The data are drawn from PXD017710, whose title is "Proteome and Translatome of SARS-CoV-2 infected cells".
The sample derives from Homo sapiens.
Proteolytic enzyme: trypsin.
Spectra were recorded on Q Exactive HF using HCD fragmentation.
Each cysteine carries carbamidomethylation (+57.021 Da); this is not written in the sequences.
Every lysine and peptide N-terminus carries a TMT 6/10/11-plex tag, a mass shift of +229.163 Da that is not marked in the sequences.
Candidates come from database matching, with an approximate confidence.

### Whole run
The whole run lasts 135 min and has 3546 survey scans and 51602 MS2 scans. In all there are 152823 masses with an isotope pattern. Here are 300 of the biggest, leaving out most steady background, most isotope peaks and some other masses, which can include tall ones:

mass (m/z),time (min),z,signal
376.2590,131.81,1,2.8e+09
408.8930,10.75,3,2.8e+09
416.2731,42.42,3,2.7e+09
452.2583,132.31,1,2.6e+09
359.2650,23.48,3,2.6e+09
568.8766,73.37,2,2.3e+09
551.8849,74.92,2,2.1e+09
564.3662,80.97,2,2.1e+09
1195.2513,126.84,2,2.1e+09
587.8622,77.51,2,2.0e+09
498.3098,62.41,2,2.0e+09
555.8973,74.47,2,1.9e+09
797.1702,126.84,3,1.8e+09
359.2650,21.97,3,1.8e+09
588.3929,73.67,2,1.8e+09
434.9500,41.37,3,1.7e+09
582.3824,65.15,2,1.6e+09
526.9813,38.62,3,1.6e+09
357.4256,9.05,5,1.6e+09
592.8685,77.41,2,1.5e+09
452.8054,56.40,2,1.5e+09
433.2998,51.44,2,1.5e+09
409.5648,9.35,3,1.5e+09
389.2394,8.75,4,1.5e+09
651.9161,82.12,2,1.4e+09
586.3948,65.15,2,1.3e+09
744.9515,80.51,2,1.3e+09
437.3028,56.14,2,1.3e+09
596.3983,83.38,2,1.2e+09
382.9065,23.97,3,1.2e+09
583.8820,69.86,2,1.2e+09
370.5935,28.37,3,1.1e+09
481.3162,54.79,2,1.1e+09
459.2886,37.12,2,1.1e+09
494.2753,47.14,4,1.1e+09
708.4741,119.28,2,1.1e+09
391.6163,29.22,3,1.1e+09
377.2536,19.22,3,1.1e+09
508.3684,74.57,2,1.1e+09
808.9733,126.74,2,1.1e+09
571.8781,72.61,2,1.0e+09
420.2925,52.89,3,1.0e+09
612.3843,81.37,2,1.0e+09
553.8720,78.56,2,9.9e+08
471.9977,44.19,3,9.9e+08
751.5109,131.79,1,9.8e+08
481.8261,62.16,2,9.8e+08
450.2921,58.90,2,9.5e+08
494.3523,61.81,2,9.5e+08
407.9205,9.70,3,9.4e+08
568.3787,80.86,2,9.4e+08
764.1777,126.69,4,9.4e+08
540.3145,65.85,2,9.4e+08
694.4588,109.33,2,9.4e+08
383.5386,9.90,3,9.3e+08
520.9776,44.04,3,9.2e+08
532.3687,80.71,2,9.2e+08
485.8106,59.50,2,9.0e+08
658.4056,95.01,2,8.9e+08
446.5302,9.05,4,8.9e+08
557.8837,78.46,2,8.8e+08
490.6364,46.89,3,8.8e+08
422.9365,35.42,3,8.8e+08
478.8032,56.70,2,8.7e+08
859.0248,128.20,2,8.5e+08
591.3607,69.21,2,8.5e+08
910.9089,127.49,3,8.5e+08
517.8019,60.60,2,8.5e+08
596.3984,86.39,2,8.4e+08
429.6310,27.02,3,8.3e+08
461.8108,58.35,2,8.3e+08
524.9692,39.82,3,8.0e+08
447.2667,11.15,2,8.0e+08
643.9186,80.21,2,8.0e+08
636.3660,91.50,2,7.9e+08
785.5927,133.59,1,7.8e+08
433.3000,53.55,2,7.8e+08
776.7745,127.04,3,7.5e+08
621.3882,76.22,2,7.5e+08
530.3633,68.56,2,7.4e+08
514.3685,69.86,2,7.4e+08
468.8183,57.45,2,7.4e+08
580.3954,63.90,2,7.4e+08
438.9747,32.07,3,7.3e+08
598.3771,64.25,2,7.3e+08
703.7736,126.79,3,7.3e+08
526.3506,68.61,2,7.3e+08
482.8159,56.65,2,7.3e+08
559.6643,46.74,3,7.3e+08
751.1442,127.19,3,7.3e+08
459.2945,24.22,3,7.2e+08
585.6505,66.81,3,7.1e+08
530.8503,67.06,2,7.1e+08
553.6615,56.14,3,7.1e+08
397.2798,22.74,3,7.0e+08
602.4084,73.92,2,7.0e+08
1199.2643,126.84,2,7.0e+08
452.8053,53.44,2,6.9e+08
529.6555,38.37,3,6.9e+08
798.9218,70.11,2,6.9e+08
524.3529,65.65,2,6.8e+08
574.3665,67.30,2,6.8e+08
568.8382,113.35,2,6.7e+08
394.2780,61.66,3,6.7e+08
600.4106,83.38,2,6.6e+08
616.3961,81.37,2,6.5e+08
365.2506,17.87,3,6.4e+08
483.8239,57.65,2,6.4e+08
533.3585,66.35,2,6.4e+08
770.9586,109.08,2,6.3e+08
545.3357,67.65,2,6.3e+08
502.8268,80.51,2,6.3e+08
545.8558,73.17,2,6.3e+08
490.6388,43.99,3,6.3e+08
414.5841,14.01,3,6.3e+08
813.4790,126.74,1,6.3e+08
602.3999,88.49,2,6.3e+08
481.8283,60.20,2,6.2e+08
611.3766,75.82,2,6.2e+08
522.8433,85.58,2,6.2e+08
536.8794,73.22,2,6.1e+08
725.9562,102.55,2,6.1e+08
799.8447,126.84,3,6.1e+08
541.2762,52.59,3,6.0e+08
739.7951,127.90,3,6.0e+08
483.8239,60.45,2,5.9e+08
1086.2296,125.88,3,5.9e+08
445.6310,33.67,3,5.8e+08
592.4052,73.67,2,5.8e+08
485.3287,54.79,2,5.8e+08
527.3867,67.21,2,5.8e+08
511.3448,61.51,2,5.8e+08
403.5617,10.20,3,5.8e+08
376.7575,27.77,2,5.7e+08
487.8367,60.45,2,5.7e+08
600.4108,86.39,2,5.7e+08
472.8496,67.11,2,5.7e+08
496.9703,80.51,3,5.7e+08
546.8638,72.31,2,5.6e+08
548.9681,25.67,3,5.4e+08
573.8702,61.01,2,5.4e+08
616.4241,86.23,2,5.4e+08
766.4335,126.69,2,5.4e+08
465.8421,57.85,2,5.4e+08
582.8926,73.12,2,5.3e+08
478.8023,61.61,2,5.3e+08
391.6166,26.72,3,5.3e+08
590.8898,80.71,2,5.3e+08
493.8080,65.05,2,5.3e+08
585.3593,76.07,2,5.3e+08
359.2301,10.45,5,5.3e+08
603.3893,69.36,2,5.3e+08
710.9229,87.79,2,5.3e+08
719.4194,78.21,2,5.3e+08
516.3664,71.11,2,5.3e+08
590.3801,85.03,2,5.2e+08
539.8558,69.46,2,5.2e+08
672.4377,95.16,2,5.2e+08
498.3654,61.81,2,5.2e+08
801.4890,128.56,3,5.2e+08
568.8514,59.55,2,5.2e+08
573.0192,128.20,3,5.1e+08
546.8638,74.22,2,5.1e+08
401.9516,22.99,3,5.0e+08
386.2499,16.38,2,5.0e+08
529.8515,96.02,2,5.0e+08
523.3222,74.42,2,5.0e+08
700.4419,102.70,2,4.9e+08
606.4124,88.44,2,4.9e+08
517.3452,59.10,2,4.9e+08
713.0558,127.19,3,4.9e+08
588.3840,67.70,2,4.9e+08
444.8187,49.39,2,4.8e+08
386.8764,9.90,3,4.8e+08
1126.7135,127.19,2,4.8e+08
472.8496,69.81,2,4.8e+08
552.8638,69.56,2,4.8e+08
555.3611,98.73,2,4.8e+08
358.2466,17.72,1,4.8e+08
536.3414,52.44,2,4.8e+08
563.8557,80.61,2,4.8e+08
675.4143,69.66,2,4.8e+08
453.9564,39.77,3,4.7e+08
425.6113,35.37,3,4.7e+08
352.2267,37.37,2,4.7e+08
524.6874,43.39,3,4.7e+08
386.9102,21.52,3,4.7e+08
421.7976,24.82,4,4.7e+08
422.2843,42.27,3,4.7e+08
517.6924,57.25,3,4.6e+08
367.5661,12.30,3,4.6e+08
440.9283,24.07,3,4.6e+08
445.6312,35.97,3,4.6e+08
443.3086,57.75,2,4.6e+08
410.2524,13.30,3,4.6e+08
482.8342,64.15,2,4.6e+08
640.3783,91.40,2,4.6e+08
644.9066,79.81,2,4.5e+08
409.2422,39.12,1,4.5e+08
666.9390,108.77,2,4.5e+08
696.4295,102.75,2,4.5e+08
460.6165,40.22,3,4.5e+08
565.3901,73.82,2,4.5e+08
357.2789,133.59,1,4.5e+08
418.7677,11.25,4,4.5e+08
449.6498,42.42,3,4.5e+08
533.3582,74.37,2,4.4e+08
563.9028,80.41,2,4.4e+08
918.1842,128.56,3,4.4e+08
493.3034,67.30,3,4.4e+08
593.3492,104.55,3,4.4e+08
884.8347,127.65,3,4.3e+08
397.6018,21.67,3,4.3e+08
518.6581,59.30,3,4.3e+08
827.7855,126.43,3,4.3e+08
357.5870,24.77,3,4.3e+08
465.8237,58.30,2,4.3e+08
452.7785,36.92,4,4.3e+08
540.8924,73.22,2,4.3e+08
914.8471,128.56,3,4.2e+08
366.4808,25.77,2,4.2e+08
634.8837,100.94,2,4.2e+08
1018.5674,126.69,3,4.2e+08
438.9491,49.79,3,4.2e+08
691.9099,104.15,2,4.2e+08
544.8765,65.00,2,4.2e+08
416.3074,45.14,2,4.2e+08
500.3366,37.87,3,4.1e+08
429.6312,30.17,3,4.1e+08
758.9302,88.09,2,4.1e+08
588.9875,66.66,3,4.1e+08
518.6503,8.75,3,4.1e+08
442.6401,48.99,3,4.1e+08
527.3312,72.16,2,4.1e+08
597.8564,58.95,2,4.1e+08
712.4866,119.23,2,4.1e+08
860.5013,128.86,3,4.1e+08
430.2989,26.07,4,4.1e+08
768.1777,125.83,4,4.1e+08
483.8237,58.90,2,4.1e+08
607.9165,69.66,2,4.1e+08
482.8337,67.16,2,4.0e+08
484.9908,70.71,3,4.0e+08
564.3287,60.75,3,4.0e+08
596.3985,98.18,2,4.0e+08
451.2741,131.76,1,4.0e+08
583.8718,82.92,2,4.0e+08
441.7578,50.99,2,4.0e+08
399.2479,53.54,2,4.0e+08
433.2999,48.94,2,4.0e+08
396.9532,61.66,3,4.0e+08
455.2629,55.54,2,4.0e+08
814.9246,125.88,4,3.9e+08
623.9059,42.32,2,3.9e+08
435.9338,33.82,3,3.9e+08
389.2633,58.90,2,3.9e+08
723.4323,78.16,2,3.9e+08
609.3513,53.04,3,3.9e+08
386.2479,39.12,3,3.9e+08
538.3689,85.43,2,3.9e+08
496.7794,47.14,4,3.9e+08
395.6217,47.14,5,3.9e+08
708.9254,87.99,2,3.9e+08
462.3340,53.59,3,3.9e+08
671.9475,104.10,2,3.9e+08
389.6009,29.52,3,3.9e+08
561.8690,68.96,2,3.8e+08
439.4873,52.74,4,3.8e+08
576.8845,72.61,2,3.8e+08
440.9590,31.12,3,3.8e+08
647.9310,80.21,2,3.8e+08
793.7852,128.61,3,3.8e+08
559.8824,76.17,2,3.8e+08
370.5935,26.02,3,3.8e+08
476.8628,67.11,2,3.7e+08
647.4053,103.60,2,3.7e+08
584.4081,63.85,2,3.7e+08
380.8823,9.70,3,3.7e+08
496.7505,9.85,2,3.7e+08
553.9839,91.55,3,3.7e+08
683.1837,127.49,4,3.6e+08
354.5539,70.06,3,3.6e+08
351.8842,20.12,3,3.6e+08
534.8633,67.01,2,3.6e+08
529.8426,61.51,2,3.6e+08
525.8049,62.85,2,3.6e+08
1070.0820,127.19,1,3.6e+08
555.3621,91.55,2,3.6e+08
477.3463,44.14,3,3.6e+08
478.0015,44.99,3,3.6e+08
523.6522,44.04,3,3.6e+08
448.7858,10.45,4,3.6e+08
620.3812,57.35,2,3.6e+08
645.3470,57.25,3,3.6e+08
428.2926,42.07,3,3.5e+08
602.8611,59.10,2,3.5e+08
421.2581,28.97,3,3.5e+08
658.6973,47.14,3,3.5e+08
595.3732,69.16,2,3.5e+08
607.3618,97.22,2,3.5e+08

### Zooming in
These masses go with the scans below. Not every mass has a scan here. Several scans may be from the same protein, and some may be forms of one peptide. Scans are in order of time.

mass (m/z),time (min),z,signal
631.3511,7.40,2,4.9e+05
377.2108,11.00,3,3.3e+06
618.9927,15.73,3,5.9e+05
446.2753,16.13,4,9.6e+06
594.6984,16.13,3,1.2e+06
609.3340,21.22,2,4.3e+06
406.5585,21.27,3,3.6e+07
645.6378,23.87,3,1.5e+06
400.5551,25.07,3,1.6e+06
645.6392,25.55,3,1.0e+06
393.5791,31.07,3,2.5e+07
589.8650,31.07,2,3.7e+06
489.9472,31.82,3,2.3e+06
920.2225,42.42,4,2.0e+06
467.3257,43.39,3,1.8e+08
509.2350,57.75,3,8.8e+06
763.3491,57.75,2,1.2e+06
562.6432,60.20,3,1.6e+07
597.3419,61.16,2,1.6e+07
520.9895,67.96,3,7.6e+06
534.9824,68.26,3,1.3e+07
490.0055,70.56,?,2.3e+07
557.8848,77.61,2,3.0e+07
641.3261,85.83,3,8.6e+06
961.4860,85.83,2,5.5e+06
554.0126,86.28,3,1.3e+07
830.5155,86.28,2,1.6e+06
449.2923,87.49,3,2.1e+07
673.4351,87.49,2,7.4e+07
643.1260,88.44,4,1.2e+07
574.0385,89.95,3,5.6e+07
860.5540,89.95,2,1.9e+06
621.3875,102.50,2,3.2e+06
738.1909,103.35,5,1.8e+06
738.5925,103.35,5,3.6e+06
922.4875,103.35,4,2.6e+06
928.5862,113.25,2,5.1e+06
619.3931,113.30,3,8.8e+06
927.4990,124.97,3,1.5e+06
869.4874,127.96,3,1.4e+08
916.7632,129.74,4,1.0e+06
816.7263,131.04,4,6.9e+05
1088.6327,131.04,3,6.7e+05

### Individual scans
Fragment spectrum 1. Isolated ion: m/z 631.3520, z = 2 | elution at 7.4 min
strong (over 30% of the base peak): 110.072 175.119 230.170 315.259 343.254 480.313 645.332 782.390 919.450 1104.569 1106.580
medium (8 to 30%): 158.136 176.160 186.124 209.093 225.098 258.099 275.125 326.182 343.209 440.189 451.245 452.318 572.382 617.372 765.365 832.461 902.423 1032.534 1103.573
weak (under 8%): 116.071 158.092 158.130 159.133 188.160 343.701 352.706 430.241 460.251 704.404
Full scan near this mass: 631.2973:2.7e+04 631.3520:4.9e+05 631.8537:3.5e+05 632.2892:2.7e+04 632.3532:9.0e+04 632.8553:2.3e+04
Peptide candidates:
  LHHSQSPAR (prob. 0.99)
From: Epidermal growth factor receptor kinase substrate 8-like protein 1 (EPS8L1, Q8TE68)
Peak labels: [(230.17, "intact tag"), (110.07, "imm. H"), (343.25, "b1"), (782.39, "y7"), (919.45, "y8"), (480.31, "b2"), (645.33, "y6"), (175.12, "y1"), (315.26, "a1"), (275.13, "int. HH"), (326.18, "y3-NH3"), (452.32, "a2"), (617.37, "b3"), (343.21, "y3"), (225.10, "int. HS"), (902.42, "y8-NH3"), (832.46, "b5"), (451.25, "b6-H2O²⁺"), (765.37, "y7-NH3"), (440.19, "int. HSQS"), (430.24, "y4"), (460.25, "b6²⁺"), (352.71, "b4²⁺"), (704.40, "b4"), (158.09, "y1-NH3"), (343.70, "b4-H2O²⁺")]

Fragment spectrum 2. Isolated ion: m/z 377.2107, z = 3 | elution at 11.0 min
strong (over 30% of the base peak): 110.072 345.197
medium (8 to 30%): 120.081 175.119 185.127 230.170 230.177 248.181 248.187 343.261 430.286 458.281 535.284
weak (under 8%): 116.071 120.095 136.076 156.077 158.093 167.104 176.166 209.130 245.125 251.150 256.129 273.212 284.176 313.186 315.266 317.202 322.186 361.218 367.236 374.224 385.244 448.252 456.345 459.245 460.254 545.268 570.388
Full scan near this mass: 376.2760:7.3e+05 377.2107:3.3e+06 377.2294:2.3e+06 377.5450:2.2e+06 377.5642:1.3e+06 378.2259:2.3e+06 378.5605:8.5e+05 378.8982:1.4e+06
Peptide candidates:
  DIHSSVSR (prob. 0.99)
From: E3 ubiquitin-protein transferase RMND5A (RMND5A, Q9H871) (or a close relative)
Peak labels: [(110.07, "imm. H"), (345.20, "b1"), (230.17, "intact tag"), (175.12, "y1"), (458.28, "b2"), (430.29, "a2"), (535.28, "y5"), (448.25, "y4"), (158.09, "y1-NH3"), (245.13, "y2-NH3"), (251.15, "int. IH"), (361.22, "y3"), (317.20, "a1")]

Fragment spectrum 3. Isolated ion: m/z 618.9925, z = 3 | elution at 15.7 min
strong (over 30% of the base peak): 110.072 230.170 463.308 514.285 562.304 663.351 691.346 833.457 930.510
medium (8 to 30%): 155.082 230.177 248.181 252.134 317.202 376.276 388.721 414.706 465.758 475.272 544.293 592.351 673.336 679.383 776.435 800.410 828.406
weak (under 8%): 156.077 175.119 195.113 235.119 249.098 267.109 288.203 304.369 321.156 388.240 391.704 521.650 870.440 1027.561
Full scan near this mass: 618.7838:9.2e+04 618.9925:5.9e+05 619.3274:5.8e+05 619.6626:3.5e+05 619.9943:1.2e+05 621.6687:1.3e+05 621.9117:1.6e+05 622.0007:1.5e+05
Peptide candidates:
  SASSEHPPGPSESK (prob. 0.99)
From: Pleckstrin homology domain-containing family A member 1 (PLEKHA1, Q9HB21)
Peak labels: [(691.35, "b5"), (110.07, "imm. H"), (230.17, "intact tag"), (663.35, "a5"), (514.29, "y8²⁺"), (463.31, "y2"), (562.30, "b4"), (833.46, "y6"), (930.51, "y7"), (800.41, "a6"), (776.44, "y5"), (465.76, "y7²⁺"), (679.38, "y4"), (828.41, "b6"), (388.72, "y5²⁺"), (376.28, "y1"), (475.27, "b3"), (414.71, "b6²⁺"), (592.35, "y3"), (673.34, "b5-H2O"), (155.08, "int. PG"), (544.29, "b4-H2O"), (252.13, "int. PPG"), (317.20, "b1"), (1027.56, "y8"), (195.11, "int. PP"), (267.11, "int. EH"), (388.24, "b2"), (249.10, "int. EH-H2O"), (235.12, "int. HP")]

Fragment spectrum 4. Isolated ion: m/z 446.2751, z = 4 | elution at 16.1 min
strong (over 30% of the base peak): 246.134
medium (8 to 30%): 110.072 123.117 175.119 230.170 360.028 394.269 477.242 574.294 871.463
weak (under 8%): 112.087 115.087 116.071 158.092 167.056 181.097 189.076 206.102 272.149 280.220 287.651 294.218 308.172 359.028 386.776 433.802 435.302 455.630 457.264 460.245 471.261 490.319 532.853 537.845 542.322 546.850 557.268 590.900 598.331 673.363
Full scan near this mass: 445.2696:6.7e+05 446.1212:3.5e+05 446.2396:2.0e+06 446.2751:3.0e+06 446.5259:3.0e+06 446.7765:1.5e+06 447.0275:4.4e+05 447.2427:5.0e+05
Peptide candidates:
  KPARPTVPSSQR (prob. 0.99)
From: Coiled-coil and C2 domain-containing protein 1B (CC2D1B, Q5T0F9)
Peak labels: [(574.29, "y5"), (230.17, "intact tag"), (175.12, "y1"), (871.46, "y8"), (477.24, "y4"), (598.33, "y11²⁺"), (294.22, "b1²⁺"), (546.85, "b6-NH3²⁺"), (112.09, "imm. R-NH3"), (158.09, "y1-NH3"), (557.27, "y5-NH3"), (287.65, "y5²⁺"), (673.36, "y6")]

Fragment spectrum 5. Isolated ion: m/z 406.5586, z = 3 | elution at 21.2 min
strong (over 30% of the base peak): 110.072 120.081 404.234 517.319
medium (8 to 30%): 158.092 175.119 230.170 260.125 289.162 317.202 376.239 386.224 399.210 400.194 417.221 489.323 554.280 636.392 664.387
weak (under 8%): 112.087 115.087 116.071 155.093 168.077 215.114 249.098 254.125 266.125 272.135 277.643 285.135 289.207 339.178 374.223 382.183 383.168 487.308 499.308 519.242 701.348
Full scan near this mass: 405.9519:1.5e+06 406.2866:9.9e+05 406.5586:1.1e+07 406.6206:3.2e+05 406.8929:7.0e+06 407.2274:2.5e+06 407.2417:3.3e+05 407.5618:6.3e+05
Peptide candidates:
  SSLFHQGGR (prob. 0.99)
From: Nucleoporin Nup43 (NUP43, Q8NFH3)
Peak labels: [(110.07, "imm. H"), (404.23, "b2"), (120.08, "imm. F"), (517.32, "b3"), (489.32, "a3"), (417.22, "y4"), (289.16, "y3"), (664.39, "b4"), (158.09, "y1-NH3"), (230.17, "intact tag"), (175.12, "y1"), (400.19, "y4-NH3"), (376.24, "a2"), (554.28, "y5"), (636.39, "a4"), (317.20, "b1"), (386.22, "b2-H2O"), (399.21, "y7-NH3²⁺"), (499.31, "b3-H2O"), (266.13, "int. HQ"), (277.64, "y5²⁺"), (112.09, "imm. R-NH3"), (215.11, "y2-NH3"), (272.14, "y3-NH3"), (285.14, "int. FH"), (701.35, "y6"), (289.21, "a1")]

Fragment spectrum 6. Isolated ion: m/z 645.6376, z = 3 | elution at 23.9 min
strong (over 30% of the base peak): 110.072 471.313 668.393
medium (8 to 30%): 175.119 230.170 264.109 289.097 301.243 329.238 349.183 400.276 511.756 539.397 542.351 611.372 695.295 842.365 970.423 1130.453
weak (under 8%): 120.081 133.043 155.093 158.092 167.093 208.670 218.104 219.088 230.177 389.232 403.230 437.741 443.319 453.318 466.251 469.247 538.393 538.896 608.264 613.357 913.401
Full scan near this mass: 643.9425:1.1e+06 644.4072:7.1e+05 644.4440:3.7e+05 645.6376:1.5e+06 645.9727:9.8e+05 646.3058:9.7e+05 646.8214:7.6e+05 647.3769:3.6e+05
Peptide candidates:
  VAAAS(-18.01)GHCGAFSGSDSSR (prob. 0.90)
From: Constitutive coactivator of PPAR-gamma-like protein 1 (FAM120A, Q9NZB2)
Peak labels: [(110.07, "imm. H"), (668.39, "b6"), (471.31, "b3"), (349.18, "y3"), (230.17, "intact tag"), (542.35, "b4"), (611.37, "b5"), (400.28, "b2"), (970.42, "y10"), (695.30, "y7"), (175.12, "y1"), (329.24, "b1"), (1130.45, "y11"), (842.37, "y8"), (289.10, "int. CGA"), (301.24, "a1"), (511.76, "b9²⁺"), (264.11, "int. S(-18.01)GH"), (120.08, "imm. F"), (158.09, "y1-NH3"), (608.26, "y6"), (133.04, "imm. C(cam)"), (913.40, "y9"), (403.23, "b7²⁺"), (443.32, "a3")]

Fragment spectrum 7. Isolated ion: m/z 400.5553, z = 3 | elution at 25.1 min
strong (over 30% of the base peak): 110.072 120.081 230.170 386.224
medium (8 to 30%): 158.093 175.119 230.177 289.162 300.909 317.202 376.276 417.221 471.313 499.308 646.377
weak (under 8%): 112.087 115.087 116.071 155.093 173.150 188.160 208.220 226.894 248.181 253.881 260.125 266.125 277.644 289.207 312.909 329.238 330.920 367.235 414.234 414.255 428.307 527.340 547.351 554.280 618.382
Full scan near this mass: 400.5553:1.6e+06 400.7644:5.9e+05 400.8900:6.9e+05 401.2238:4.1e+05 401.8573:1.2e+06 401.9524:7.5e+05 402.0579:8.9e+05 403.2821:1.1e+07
Compared with scan 5, this peptide measures about 18.01 Da lighter. The peaks in common include scan 5's b1, y1, y3, y4, y5 and y5²⁺. Shifted by that mass: that scan's b2 to 386.22, b3 to 499.31, b4 to 646.38.
Peptide candidates:
  SS(-18.01)LFHQGGR (prob. 0.85)
From: Nucleoporin Nup43 (NUP43, Q8NFH3)
Peak labels: [(110.07, "imm. H"), (230.17, "intact tag"), (386.22, "b2"), (120.08, "imm. F"), (499.31, "b3"), (175.12, "y1"), (417.22, "y4"), (158.09, "y1-NH3"), (471.31, "a3"), (317.20, "b1"), (289.16, "y3"), (646.38, "b4"), (554.28, "y5"), (618.38, "a4"), (289.21, "a1"), (112.09, "imm. R-NH3"), (277.64, "y5²⁺"), (266.13, "int. HQ")]

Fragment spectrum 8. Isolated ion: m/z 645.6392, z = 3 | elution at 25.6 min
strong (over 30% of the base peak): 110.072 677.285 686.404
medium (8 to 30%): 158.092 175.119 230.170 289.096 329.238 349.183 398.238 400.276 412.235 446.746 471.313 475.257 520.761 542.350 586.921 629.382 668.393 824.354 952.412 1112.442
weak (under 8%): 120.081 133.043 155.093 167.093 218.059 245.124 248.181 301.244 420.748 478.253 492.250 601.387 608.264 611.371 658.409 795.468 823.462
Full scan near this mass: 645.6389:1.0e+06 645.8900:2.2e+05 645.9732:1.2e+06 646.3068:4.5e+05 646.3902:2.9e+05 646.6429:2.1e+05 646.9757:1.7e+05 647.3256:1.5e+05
Same precursor as scan 6, but 2 min later. A modification may sit on another residue here, which would move the fragments between the two sites. Recurring here: that scan's b1, b2, b3, b4, y1, y3 and y6.
Peptide candidates:
  VAAASGHCGAFS(-18.01)GSDSSR (prob. 0.85)
From: Constitutive coactivator of PPAR-gamma-like protein 1 (FAM120A, Q9NZB2)
Peak labels: [(110.07, "imm. H"), (686.40, "b6"), (677.29, "y7"), (349.18, "y3"), (471.31, "b3"), (629.38, "b5"), (542.35, "b4"), (230.17, "intact tag"), (668.39, "b6-H2O"), (175.12, "y1"), (952.41, "y10"), (289.10, "int. CGA"), (400.28, "b2"), (329.24, "b1"), (412.24, "b7²⁺"), (520.76, "b9²⁺"), (158.09, "y1-NH3"), (1112.44, "y11"), (824.35, "y8"), (218.06, "int. CG"), (120.08, "imm. F"), (492.25, "b8²⁺"), (301.24, "a1"), (608.26, "y6"), (133.04, "imm. C(cam)"), (245.12, "y2-NH3"), (795.47, "a7"), (658.41, "a6"), (611.37, "b5-H2O"), (601.39, "a5"), (823.46, "b7")]

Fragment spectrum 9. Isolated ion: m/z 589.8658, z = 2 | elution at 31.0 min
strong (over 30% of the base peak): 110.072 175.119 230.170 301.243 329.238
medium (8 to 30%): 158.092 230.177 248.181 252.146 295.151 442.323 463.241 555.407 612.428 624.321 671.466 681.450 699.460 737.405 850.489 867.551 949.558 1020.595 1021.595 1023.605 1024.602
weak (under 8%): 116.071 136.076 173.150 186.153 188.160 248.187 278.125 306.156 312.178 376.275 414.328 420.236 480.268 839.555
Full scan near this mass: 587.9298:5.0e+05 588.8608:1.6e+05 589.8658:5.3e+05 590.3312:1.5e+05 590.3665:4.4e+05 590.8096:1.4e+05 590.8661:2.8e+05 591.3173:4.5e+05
Peptide candidates:
  VILGSPAHR (prob. 0.99)
From: Serine protease HTRA2, mitochondrial (HTRA2, O43464)
Peak labels: [(230.17, "intact tag"), (110.07, "imm. H"), (175.12, "y1"), (329.24, "b1"), (301.24, "a1"), (850.49, "y8"), (699.46, "b5"), (442.32, "b2"), (867.55, "b7"), (737.41, "y7"), (612.43, "b4"), (295.15, "y2-NH3"), (555.41, "b3"), (463.24, "y4-NH3"), (158.09, "y1-NH3"), (624.32, "y6"), (681.45, "b5-H2O"), (671.47, "a5"), (480.27, "y4"), (839.56, "a7"), (312.18, "y2"), (306.16, "int. PAH"), (414.33, "a2")]

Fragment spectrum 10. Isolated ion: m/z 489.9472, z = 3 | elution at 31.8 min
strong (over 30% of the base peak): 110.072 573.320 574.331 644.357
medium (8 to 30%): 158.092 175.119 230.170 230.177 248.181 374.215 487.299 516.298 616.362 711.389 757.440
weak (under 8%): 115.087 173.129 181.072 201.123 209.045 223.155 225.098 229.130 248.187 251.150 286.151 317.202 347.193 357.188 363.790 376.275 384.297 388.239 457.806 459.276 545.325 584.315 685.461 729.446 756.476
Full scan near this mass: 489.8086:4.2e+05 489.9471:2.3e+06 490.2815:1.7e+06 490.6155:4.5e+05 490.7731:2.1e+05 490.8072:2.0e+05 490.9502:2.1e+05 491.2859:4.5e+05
Peptide candidates:
  SAAGGALHSLAGAR (prob. 0.99)
From: Peroxisome biogenesis factor 10 (PEX10, O60683)
Peak labels: [(110.07, "imm. H"), (644.36, "b6"), (573.32, "b5"), (574.33, "y6"), (616.36, "a6"), (230.17, "intact tag"), (175.12, "y1"), (757.44, "b7"), (487.30, "y5"), (711.39, "y7"), (158.09, "y1-NH3"), (374.22, "y4"), (516.30, "b4"), (388.24, "b2"), (459.28, "b3"), (225.10, "int. HS"), (286.15, "y3-NH3"), (357.19, "y4-NH3"), (729.45, "a7"), (317.20, "b1"), (229.13, "y2-NH3"), (251.15, "int. LH"), (173.13, "int. SL-CO"), (545.33, "a5"), (201.12, "int. SL"), (347.19, "y7-H2O²⁺"), (223.16, "int. LH-CO")]

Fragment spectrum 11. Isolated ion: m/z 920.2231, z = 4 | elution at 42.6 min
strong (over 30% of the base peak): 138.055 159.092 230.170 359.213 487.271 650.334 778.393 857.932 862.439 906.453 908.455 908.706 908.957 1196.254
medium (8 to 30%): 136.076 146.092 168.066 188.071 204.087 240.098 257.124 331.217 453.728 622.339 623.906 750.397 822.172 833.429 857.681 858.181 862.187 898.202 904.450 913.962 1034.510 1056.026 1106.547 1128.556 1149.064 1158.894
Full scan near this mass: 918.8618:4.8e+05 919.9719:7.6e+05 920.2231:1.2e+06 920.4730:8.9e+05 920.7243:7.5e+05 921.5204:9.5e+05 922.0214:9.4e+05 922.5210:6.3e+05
Peptide candidates: none found

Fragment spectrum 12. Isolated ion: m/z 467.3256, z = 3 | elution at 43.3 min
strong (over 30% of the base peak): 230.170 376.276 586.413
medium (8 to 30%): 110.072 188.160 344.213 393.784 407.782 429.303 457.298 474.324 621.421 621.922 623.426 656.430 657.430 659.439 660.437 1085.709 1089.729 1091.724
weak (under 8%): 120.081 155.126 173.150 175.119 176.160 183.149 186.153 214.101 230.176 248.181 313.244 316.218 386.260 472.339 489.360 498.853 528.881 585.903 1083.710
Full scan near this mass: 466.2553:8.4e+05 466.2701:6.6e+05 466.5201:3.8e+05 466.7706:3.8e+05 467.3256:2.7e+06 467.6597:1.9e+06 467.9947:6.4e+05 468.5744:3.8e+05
Peptide candidates:
  GGLPKLK (prob. 0.70)
  GGLKPLK (prob. 0.20)
Two adjacent residues could be the other way round.
From: Ran GTPase-activating protein 1 (RANGAP1, P46060), if the peptide is right
Peak labels (first sequence): [(230.17, "intact tag"), (376.28, "y1"), (344.21, "b2"), (457.30, "b3"), (429.30, "a3"), (489.36, "y2"), (316.22, "a2"), (472.34, "y4²⁺"), (528.88, "y5²⁺")]

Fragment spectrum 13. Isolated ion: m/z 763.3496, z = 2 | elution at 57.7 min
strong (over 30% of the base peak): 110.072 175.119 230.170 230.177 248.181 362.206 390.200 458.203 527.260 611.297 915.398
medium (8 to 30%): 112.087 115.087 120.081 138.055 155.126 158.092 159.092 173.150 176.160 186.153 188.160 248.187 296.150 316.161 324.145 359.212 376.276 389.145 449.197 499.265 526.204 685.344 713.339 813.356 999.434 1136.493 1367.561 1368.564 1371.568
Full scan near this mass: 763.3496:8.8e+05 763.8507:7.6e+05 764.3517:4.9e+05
Peptide candidates:
  CHWSDMFTGR (prob. 0.99)
From: Ran GTPase-activating protein 1 (RANGAP1, P46060)
Peak labels: [(230.17, "intact tag"), (611.30, "y5"), (458.20, "b5²⁺"), (110.07, "imm. H"), (362.21, "a1"), (527.26, "b2"), (175.12, "y1"), (390.20, "b1"), (915.40, "b5"), (159.09, "imm. W"), (158.09, "y1-NH3"), (813.36, "y7"), (999.43, "y8"), (1136.49, "y9"), (120.08, "imm. F"), (499.27, "a2"), (449.20, "b5-H2O²⁺"), (324.15, "int. HW"), (316.16, "y3-NH3"), (685.34, "a3"), (389.15, "int. WSD"), (112.09, "imm. R-NH3"), (296.15, "int. HW-CO"), (713.34, "b3"), (526.20, "int. HWSD")]

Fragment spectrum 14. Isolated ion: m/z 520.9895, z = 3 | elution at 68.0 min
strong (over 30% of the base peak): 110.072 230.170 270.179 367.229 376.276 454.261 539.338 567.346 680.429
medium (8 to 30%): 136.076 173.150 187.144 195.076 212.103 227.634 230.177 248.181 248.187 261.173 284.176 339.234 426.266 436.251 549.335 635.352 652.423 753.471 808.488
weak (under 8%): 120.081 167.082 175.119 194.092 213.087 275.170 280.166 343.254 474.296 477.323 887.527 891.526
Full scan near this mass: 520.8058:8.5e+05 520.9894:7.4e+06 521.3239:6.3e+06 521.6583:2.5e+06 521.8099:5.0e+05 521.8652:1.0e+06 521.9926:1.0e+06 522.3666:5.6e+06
Peptide candidates:
  HSLLQTLYK (prob. 0.99)
From: Ran GTPase-activating protein 1 (RANGAP1, P46060)
Peak labels: [(539.34, "y2"), (567.35, "b3"), (454.26, "b2"), (376.28, "y1"), (230.17, "intact tag"), (110.07, "imm. H"), (680.43, "b4"), (367.23, "b1"), (652.42, "y3"), (549.34, "b3-H2O"), (436.25, "b2-H2O"), (136.08, "imm. Y"), (753.47, "y4"), (227.63, "b2²⁺"), (284.18, "b3²⁺"), (339.23, "a1"), (426.27, "a2"), (808.49, "b5"), (275.17, "b3-H2O²⁺"), (891.53, "b6-H2O")]

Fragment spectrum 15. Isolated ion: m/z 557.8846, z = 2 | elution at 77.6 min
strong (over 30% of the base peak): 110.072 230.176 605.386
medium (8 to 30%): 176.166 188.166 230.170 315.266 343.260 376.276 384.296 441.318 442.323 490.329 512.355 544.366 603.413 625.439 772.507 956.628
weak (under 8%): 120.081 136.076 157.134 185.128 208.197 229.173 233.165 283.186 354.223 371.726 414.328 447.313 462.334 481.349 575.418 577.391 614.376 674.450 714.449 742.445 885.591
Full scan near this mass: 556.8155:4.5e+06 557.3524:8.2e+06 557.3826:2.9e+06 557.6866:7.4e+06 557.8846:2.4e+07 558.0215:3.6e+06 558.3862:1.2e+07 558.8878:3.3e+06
Peptide candidates: no confident match

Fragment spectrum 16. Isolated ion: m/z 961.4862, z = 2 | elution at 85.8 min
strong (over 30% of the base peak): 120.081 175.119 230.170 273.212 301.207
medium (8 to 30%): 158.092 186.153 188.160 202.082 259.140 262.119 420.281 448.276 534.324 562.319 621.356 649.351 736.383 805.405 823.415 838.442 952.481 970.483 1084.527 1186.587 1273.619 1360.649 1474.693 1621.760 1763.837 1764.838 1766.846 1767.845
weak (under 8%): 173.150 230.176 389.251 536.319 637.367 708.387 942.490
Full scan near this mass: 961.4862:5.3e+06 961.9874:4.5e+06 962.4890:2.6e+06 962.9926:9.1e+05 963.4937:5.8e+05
Peptide candidates:
  AFNSSSFNSNTFLTR (prob. 0.99)
From: Ran GTPase-activating protein 1 (RANGAP1, P46060)
Peak labels: [(230.17, "intact tag"), (301.21, "b1"), (120.08, "imm. F"), (273.21, "a1"), (175.12, "y1"), (823.42, "b6"), (562.32, "b3"), (448.28, "b2"), (649.35, "b4"), (736.38, "b5"), (420.28, "a2"), (1084.53, "b8"), (970.48, "b7"), (805.41, "b6-H2O"), (1360.65, "y12"), (952.48, "y8"), (1186.59, "y10"), (1273.62, "y11"), (158.09, "y1-NH3"), (621.36, "a4"), (1474.69, "y13"), (1621.76, "y14"), (259.14, "y2-NH3"), (202.08, "int. NS"), (262.12, "int. FN"), (838.44, "y7"), (534.32, "a3"), (708.39, "a5"), (536.32, "y4"), (637.37, "y5"), (389.25, "y3"), (942.49, "a7")]

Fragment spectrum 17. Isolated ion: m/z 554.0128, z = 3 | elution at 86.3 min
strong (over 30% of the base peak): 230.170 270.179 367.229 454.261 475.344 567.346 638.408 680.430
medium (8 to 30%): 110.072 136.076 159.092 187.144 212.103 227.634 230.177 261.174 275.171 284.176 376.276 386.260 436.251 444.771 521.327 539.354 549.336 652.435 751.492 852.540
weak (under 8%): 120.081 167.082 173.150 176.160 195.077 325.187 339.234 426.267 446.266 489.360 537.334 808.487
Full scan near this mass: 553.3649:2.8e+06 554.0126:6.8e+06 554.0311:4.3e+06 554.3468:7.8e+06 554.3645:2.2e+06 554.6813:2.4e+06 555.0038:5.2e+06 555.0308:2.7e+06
Compared with scan 14, this peptide measures about 99.07 Da heavier. Shared peaks include that scan's b1, b2, b2²⁺, b3, b3²⁺, b4 and b5. Shifted by that mass: that scan's y1 to 475.34 (y2 here), y2 to 638.41 (y3 here), y3 to 751.49 (y4 here), y4 to 852.54 (y5 here).
Peptide candidates:
  HSLLQTLYKV (prob. 0.99)
From: Ran GTPase-activating protein 1 (RANGAP1, P46060)
Peak labels: [(230.17, "intact tag"), (567.35, "b3"), (454.26, "b2"), (638.41, "y3"), (475.34, "y2"), (680.43, "b4"), (367.23, "b1"), (436.25, "b2-H2O"), (110.07, "imm. H"), (549.34, "b3-H2O"), (136.08, "imm. Y"), (539.35, "a3"), (227.63, "b2²⁺"), (751.49, "y4"), (284.18, "b3²⁺"), (852.54, "y5"), (521.33, "int. YK"), (275.17, "b3-H2O²⁺"), (652.44, "a4"), (808.49, "b5"), (339.23, "a1"), (446.27, "b6-H2O²⁺"), (426.27, "a2")]

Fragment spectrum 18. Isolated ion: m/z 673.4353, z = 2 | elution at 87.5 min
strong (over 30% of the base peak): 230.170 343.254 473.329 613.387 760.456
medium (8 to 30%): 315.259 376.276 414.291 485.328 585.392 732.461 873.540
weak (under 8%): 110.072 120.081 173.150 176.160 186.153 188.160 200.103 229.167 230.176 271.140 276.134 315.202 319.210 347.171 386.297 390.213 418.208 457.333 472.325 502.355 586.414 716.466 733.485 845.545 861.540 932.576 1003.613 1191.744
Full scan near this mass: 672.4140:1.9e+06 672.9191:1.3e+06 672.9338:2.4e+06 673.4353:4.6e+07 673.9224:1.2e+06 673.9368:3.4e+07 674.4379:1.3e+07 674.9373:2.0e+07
Peptide candidates:
  LAAQFIPK (prob. 0.99)
From: Apoptosis inhibitor 5 (API5, Q9BZZ5)
Peak labels: [(473.33, "y2"), (230.17, "intact tag"), (613.39, "b4"), (760.46, "b5"), (343.25, "b1"), (414.29, "b2"), (485.33, "b3"), (315.26, "a1"), (732.46, "a5"), (376.28, "y1"), (873.54, "b6"), (585.39, "a4"), (271.14, "int. AAQ"), (586.41, "y3"), (386.30, "a2"), (200.10, "int. AQ"), (120.08, "imm. F"), (845.55, "a6"), (418.21, "int. AAQF"), (347.17, "int. AQF"), (457.33, "a3"), (733.49, "y4"), (276.13, "int. QF"), (1003.61, "y7"), (932.58, "y6"), (861.54, "y5")]

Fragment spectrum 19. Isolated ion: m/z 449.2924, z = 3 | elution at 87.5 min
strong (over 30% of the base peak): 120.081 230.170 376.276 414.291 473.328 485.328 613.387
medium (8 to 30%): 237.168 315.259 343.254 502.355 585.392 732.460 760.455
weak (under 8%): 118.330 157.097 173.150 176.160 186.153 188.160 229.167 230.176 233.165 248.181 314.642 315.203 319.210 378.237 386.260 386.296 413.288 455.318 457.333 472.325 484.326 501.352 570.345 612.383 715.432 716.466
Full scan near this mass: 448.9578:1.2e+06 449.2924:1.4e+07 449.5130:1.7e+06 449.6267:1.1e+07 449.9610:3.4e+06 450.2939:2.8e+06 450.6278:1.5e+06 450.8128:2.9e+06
The same neutral mass as scan 18, at another charge and at about the same time. The peaks in common include that scan's b1, b2, b3, b4, b5, y1 and y2.
Peptide candidates:
  LAAQFIPK (prob. 0.99)
From: Apoptosis inhibitor 5 (API5, Q9BZZ5)
Peak labels: [(473.33, "y2"), (613.39, "b4"), (120.08, "imm. F"), (485.33, "b3"), (230.17, "intact tag"), (414.29, "b2"), (376.28, "y1"), (343.25, "b1"), (585.39, "a4"), (760.46, "b5"), (237.17, "y2²⁺"), (732.46, "a5"), (315.26, "a1"), (457.33, "a3"), (386.30, "a2"), (455.32, "y2-H2O")]

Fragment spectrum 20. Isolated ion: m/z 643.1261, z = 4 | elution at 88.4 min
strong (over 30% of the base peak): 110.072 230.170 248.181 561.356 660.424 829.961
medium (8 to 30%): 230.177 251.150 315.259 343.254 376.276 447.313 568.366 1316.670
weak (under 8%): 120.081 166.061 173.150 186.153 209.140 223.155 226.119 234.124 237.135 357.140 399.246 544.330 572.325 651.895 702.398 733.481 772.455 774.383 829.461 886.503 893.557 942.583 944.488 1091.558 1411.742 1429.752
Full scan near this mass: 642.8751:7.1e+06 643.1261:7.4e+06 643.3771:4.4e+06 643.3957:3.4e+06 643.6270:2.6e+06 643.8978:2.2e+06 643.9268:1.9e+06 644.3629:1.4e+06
Peptide candidates: no reliable match

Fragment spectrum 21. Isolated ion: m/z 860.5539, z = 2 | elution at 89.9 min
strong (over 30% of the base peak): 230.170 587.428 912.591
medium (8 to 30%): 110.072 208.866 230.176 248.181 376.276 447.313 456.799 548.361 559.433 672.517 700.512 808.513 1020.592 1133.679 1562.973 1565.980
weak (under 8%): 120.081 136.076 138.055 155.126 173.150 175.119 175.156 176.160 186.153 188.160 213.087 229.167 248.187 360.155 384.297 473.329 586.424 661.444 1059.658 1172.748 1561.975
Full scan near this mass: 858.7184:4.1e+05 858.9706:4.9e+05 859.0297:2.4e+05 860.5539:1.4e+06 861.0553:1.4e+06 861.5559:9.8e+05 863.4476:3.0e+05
Peptide candidates:
  KLPDFLTAK (prob. 0.99)
From: Apoptosis inhibitor 5 (API5, Q9BZZ5)
Peak labels: [(230.17, "intact tag"), (587.43, "b1"), (912.59, "b4"), (376.28, "y1"), (1020.59, "y7"), (700.51, "b2"), (559.43, "a1"), (548.36, "y3"), (808.51, "y5"), (447.31, "y2"), (672.52, "a2"), (456.80, "b4²⁺"), (1133.68, "y8"), (120.08, "imm. F"), (661.44, "y4"), (1059.66, "b5"), (1172.75, "b6"), (360.16, "int. PDF"), (213.09, "int. PD")]

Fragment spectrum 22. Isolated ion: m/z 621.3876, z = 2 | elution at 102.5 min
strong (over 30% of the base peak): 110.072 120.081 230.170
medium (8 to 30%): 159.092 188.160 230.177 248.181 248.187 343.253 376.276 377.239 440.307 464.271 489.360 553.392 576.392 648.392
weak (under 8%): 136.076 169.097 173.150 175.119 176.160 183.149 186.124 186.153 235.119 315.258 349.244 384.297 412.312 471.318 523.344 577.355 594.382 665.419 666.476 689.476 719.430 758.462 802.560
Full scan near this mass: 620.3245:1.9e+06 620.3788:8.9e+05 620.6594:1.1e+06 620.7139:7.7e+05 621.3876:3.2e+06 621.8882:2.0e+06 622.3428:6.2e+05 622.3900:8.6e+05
Peptide candidates:
  FSLAAFK (prob. 0.99)
From: Threonine aspartase 1 (TASP1, Q9H6P5)
Peak labels: [(230.17, "intact tag"), (120.08, "imm. F"), (376.28, "y1"), (648.39, "b4"), (464.27, "b2"), (377.24, "b1"), (349.24, "a1"), (523.34, "y2"), (577.36, "b3"), (719.43, "b5"), (594.38, "y3"), (665.42, "y4")]

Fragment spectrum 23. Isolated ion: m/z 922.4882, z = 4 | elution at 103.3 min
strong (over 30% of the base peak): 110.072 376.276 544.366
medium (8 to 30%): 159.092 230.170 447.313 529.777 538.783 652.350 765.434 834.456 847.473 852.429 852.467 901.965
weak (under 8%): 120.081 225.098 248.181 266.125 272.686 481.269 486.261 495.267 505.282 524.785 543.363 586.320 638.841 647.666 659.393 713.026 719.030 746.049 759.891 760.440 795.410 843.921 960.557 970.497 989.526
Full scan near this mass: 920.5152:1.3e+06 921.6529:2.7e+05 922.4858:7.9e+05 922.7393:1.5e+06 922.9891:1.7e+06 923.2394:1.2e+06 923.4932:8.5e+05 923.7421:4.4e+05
Peptide candidates:
  SSTFLSHSISNQANVHQSVISSWLSTDPAK (prob. 0.99)
From: Nucleoporin Nup43 (NUP43, Q8NFH3)
Peak labels: [(544.37, "y3"), (110.07, "imm. H"), (376.28, "y1"), (852.47, "b6"), (159.09, "imm. W"), (230.17, "intact tag"), (765.43, "b5"), (529.78, "b8-H2O²⁺"), (538.78, "b8²⁺"), (652.35, "b4"), (847.47, "y6"), (447.31, "y2"), (901.97, "b15²⁺"), (834.46, "b6-H2O"), (852.43, "b14²⁺"), (759.89, "b12²⁺"), (659.39, "y4"), (495.27, "b7²⁺"), (505.28, "b3"), (760.44, "y5"), (272.69, "y3²⁺"), (586.32, "b9-H2O²⁺"), (486.26, "b7-H2O²⁺"), (266.13, "int. HQ"), (960.56, "y7"), (795.41, "b13²⁺"), (843.92, "b14-NH3²⁺"), (989.53, "b7"), (225.10, "int. SH"), (120.08, "imm. F"), (719.03, "b18³⁺"), (970.50, "b16²⁺"), (638.84, "b10²⁺")]

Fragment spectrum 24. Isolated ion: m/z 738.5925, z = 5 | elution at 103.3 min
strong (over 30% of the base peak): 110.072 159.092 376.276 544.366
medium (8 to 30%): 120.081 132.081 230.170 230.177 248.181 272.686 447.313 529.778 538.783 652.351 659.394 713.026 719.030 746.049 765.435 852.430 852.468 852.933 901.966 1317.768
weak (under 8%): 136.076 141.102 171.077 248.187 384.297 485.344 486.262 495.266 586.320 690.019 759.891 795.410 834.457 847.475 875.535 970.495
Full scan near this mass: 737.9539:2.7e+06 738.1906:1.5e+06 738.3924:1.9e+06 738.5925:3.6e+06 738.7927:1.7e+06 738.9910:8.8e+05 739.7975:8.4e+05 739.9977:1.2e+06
Peptide candidates:
  SSTFLSHSISNQANVHQSVISSWLSTDPAK as its M+2 isotope (prob. 0.99)
From: Nucleoporin Nup43 (NUP43, Q8NFH3)
Peak labels: [(544.37, "y3"), (159.09, "imm. W"), (110.07, "imm. H"), (376.28, "y1"), (447.31, "y2"), (230.17, "intact tag"), (852.47, "b6"), (538.78, "b8²⁺"), (272.69, "y3²⁺"), (529.78, "b8-H2O²⁺"), (765.44, "b5"), (652.35, "b4"), (901.97, "b15²⁺"), (120.08, "imm. F"), (719.03, "b18³⁺"), (852.93, "b14²⁺ M+1"), (659.39, "y4"), (852.43, "b14²⁺"), (586.32, "b9-H2O²⁺"), (834.46, "b6-H2O"), (690.02, "b17³⁺"), (486.26, "b7-H2O²⁺"), (495.27, "b7²⁺"), (847.48, "y6"), (759.89, "b12²⁺"), (795.41, "b13²⁺"), (970.50, "b16²⁺")]

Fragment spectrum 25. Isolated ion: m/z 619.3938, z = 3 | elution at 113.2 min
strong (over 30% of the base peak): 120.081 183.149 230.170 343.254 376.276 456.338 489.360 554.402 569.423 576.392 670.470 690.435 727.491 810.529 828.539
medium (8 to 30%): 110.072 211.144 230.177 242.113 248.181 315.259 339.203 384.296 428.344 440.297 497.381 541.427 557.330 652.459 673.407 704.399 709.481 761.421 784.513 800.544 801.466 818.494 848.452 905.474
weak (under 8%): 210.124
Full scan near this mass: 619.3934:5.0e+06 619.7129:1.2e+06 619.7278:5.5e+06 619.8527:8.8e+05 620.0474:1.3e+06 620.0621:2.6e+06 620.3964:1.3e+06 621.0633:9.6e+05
Peptide candidates:
  LLITGTPLQNSLK (prob. 0.99)
From: Chromodomain-helicase-DNA-binding protein 1 (CHD1, O14646) (or a close relative)
Peak labels: [(456.34, "b2"), (376.28, "y1"), (569.42, "b3"), (230.17, "intact tag"), (343.25, "b1"), (183.15, "int. PL-CO"), (727.49, "b5"), (489.36, "y2"), (690.44, "y4"), (828.54, "b6"), (810.53, "b6-H2O"), (670.47, "b4"), (576.39, "y3"), (800.54, "a6"), (211.14, "int. PL"), (801.47, "y5-NH3"), (315.26, "a1"), (673.41, "y4-NH3"), (339.20, "int. PLQ"), (818.49, "y5"), (709.48, "b5-H2O"), (428.34, "a2"), (541.43, "a3"), (652.46, "b4-H2O")]

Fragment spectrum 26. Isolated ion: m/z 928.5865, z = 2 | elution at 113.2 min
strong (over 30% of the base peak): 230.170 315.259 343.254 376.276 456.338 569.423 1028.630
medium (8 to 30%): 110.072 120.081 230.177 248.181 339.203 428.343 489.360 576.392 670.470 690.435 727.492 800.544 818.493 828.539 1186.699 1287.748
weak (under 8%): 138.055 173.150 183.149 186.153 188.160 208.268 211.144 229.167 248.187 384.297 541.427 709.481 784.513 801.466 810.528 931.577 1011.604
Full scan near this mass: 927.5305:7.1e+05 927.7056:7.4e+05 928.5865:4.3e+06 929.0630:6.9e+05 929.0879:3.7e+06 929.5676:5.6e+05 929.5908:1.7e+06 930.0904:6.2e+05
The same neutral mass as scan 25, in a different charge state and at about the same time. Recurring here: scan 25's b4, b5, b6, y1, y2, y3, y4 and y5.
Peptide candidates:
  LLITGTPLQNSLK (prob. 0.99)
From: Chromodomain-helicase-DNA-binding protein 1 (CHD1, O14646) (or a close relative)
Peak labels: [(230.17, "intact tag"), (456.34, "b2"), (343.25, "b1"), (569.42, "b3"), (376.28, "y1"), (315.26, "a1"), (1028.63, "y7"), (828.54, "b6"), (670.47, "b4"), (727.49, "b5"), (690.44, "y4"), (576.39, "y3"), (428.34, "a2"), (489.36, "y2"), (800.54, "a6"), (1287.75, "y10"), (818.49, "y5"), (339.20, "int. PLQ"), (1186.70, "y9"), (541.43, "a3"), (183.15, "int. PL-CO"), (801.47, "y5-NH3"), (1011.60, "y7-NH3"), (211.14, "int. PL"), (931.58, "y6"), (709.48, "b5-H2O"), (810.53, "b6-H2O")]

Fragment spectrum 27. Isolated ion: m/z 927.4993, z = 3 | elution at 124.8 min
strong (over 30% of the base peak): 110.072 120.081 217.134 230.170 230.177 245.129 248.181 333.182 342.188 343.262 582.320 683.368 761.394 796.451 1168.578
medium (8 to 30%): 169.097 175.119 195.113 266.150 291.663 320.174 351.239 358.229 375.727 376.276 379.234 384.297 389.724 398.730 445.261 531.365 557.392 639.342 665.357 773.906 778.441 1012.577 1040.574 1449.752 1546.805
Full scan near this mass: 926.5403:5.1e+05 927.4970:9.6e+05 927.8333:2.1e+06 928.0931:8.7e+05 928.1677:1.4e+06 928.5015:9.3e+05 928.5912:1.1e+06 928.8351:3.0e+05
Peptide candidates:
  QSHTLPFPPPPALPFYPASAYPR (prob. 0.99)
From: Constitutive coactivator of PPAR-gamma-like protein 1 (FAM120A, Q9NZB2)
Peak labels: [(1168.58, "y10"), (230.17, "intact tag"), (333.18, "b4-H2O²⁺"), (796.45, "b5"), (683.37, "b4"), (342.19, "b4²⁺"), (761.39, "y7"), (110.07, "imm. H"), (582.32, "b3"), (120.08, "imm. F"), (245.13, "y4-NH3²⁺"), (665.36, "b4-H2O"), (379.23, "int. PPAL"), (778.44, "b5-H2O"), (1546.81, "y14"), (169.10, "int. PA"), (398.73, "b5²⁺"), (266.15, "int. PPA"), (358.23, "b1"), (1449.75, "y13"), (195.11, "int. PP"), (1012.58, "a7"), (389.72, "b5-H2O²⁺"), (175.12, "y1"), (445.26, "b2"), (1040.57, "b7"), (291.66, "b3²⁺"), (773.91, "y14²⁺")]

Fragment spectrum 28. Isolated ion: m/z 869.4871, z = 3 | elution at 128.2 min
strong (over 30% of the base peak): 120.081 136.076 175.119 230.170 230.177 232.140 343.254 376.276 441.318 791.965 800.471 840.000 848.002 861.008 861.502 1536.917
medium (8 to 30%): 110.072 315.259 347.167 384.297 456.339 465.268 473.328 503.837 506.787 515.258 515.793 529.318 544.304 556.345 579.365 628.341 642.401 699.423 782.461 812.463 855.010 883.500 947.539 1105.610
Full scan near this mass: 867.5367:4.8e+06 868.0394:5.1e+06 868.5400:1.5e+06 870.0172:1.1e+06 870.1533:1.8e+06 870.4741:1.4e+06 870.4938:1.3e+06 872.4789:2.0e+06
Peptide candidates:
  ALDLGTFTGYSALALALALPADGR (prob. 0.98)
From: Catechol O-methyltransferase domain-containing protein 1 (COMTD1, Q86VU5)
Peak labels: [(230.17, "intact tag"), (232.14, "y2"), (120.08, "imm. F"), (136.08, "imm. Y"), (175.12, "y1"), (800.47, "b6"), (1105.61, "b9"), (529.32, "b3"), (947.54, "b7"), (515.26, "y5"), (699.42, "b5"), (782.46, "b6-H2O"), (347.17, "y3"), (883.50, "y9"), (642.40, "b4"), (628.34, "y6"), (812.46, "y8")]

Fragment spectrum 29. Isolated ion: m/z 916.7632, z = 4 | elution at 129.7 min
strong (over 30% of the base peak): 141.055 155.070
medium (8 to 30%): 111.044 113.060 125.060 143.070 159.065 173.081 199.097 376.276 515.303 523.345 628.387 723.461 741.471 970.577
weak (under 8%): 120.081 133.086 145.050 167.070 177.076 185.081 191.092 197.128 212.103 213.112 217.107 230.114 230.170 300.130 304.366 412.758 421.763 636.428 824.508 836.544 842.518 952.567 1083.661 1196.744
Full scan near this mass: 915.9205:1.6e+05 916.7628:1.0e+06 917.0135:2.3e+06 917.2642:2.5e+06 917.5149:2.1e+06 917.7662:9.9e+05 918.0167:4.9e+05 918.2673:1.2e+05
Peptide candidates:
  VADILTQLLQTDDSAEFNLVNNALLSIFK (prob. 0.90)
From: Apoptosis inhibitor 5 (API5, Q9BZZ5)
Peak labels: [(628.39, "b4"), (523.35, "y2"), (741.47, "b5"), (515.30, "b3"), (376.28, "y1"), (723.46, "y4"), (970.58, "b7"), (120.08, "imm. F"), (230.17, "intact tag"), (836.54, "y5"), (824.51, "b6-H2O"), (636.43, "y3"), (1083.66, "b8"), (842.52, "b6"), (952.57, "b7-H2O"), (1196.74, "b9"), (300.13, "int. NNA")]

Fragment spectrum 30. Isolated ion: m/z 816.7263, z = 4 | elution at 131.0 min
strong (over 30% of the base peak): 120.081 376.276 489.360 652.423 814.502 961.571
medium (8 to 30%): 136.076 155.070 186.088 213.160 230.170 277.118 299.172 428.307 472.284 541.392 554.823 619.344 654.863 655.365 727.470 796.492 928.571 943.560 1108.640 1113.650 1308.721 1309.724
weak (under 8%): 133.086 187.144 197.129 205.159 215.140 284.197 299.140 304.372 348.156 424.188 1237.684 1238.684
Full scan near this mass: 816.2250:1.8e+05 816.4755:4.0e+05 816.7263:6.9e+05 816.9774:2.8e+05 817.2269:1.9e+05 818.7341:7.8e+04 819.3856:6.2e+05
Peptide candidates:
  VVLWSFFEALVLVAMTLGQIYYLK as its M+2 isotope (prob. 0.99)
From: Transmembrane emp24 domain-containing protein 2 (TMED2, Q15363)
Peak labels: [(120.08, "imm. F"), (376.28, "y1"), (489.36, "y2"), (961.57, "b6"), (814.50, "b5"), (652.42, "y3"), (796.49, "b5-H2O"), (277.12, "int. FE"), (136.08, "imm. Y"), (230.17, "intact tag"), (541.39, "b3"), (727.47, "b4"), (943.56, "b6-H2O"), (428.31, "b2"), (213.16, "int. VL"), (1309.72, "b9 M+1"), (1308.72, "b9"), (928.57, "y5"), (186.09, "int. GQ"), (1113.65, "y7"), (299.17, "int. LGQ"), (1108.64, "b7"), (284.20, "int. ALV"), (1238.68, "b8 M+1"), (215.14, "int. TL"), (424.19, "int. FFE"), (197.13, "int. TL-H2O"), (187.14, "int. TL-CO"), (1237.68, "b8"), (348.16, "int. FEA")]

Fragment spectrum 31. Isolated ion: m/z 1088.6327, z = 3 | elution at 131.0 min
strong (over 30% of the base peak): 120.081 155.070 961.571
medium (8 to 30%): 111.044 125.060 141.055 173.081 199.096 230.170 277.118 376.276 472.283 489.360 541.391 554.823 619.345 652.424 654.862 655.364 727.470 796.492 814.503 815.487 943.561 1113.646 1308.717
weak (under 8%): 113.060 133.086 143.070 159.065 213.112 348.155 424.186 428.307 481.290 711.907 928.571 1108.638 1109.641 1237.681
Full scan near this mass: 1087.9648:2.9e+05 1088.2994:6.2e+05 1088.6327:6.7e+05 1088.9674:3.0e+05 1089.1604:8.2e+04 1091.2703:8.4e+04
Peptide candidates:
  VVLWSFFEALVLVAMTLGQIYYLK as its M+2 isotope (prob. 0.99)
From: Transmembrane emp24 domain-containing protein 2 (TMED2, Q15363)
Peak labels: [(120.08, "imm. F"), (961.57, "b6"), (376.28, "y1"), (277.12, "int. FE"), (814.50, "b5"), (489.36, "y2"), (1308.72, "b9"), (796.49, "b5-H2O"), (541.39, "b3"), (727.47, "b4"), (652.42, "y3"), (230.17, "intact tag"), (815.49, "y4"), (1113.65, "y7"), (943.56, "b6-H2O"), (1109.64, "b7 M+1"), (1108.64, "b7"), (1237.68, "b8"), (428.31, "b2"), (348.16, "int. FEA"), (928.57, "y5"), (424.19, "int. FFE")]

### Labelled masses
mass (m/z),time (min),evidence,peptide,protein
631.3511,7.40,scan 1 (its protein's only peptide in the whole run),LHHSQSPAR,EPS8L1 (rests on one peptide)
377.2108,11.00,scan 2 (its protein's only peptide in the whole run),DIHSSVSR,RMND5A (or a close relative) (rests on one peptide)
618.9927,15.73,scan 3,SASSEHPPGPSESK,PLEKHA1
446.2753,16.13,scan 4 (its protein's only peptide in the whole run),KPARPTVPSSQR,CC2D1B (rests on one peptide)
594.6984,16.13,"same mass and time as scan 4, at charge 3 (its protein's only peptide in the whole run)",KPARPTVPSSQR,CC2D1B (rests on one peptide)
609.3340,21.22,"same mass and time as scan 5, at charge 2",SSLFHQGGR,NUP43
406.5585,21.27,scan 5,SSLFHQGGR,NUP43
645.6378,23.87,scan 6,VAAAS(-18.01)GHCGAFSGSDSSR,FAM120A
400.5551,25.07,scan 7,SS(-18.01)LFHQGGR,NUP43
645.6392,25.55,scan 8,VAAASGHCGAFS(-18.01)GSDSSR,FAM120A
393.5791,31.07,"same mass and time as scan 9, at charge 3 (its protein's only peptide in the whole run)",VILGSPAHR,HTRA2 (rests on one peptide)
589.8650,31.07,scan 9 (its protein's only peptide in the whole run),VILGSPAHR,HTRA2 (rests on one peptide)
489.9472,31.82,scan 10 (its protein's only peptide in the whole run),SAAGGALHSLAGAR,PEX10 (rests on one peptide)
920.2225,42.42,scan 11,unknown,-
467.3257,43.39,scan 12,GGLPKLK (uncertain),"RANGAP1, if the peptide is right"
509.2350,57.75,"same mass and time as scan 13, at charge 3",CHWSDMFTGR,RANGAP1
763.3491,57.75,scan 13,CHWSDMFTGR,RANGAP1
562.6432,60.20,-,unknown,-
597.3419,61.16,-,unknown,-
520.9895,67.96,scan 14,HSLLQTLYK,RANGAP1
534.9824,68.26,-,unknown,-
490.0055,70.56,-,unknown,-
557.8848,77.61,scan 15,unknown,-
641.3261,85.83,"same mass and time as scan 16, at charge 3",AFNSSSFNSNTFLTR,RANGAP1
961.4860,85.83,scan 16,AFNSSSFNSNTFLTR,RANGAP1
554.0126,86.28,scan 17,HSLLQTLYKV,RANGAP1
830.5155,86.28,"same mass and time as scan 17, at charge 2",HSLLQTLYKV,RANGAP1
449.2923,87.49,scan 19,LAAQFIPK,API5
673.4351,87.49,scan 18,LAAQFIPK,API5
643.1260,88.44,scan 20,unknown,-
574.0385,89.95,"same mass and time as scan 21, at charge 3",KLPDFLTAK,API5
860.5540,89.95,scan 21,KLPDFLTAK,API5
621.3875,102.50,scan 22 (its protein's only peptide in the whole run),FSLAAFK,TASP1 (rests on one peptide)
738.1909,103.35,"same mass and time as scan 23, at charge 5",SSTFLSHSISNQANVHQSVISSWLSTDPAK,NUP43
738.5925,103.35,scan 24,SSTFLSHSISNQANVHQSVISSWLSTDPAK as its M+2 isotope,NUP43
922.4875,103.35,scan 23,SSTFLSHSISNQANVHQSVISSWLSTDPAK,NUP43
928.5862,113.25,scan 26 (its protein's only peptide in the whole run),LLITGTPLQNSLK,CHD1 (or a close relative) (rests on one peptide)
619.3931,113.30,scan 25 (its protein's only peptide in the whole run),LLITGTPLQNSLK,CHD1 (or a close relative) (rests on one peptide)
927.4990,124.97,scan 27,QSHTLPFPPPPALPFYPASAYPR,FAM120A
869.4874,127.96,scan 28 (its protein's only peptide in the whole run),ALDLGTFTGYSALALALALPADGR,COMTD1 (rests on one peptide)
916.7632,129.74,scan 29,VADILTQLLQTDDSAEFNLVNNALLSIFK,API5
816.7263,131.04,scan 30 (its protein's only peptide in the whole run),VVLWSFFEALVLVAMTLGQIYYLK as its M+2 isotope,TMED2 (rests on one peptide)
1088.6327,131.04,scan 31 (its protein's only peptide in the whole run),VVLWSFFEALVLVAMTLGQIYYLK as its M+2 isotope,TMED2 (rests on one peptide)

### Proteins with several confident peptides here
- Scans 5, 7, 23 and 24: 2 peptides of Nucleoporin Nup43 (NUP43, Q8NFH3). These scans cover residues 299-337 of its 380 residues.
- Scans 6, 8 and 27: 2 peptides of Constitutive coactivator of PPAR-gamma-like protein 1 (FAM120A, Q9NZB2). These scans cover residues 851-873 and 912-929 of its 1118 residues.
- Scans 13, 14, 16 and 17: 4 peptides of Ran GTPase-activating protein 1 (RANGAP1, P46060). These scans cover residues 82-91, 501-515 and 578-587 of its 587 residues. Scan 12 may belong here too.
- Scans 18, 19, 21 and 29: 3 peptides of Apoptosis inhibitor 5 (API5, Q9BZZ5). These scans cover residues 44-51, 98-126 and 356-364 of its 524 residues.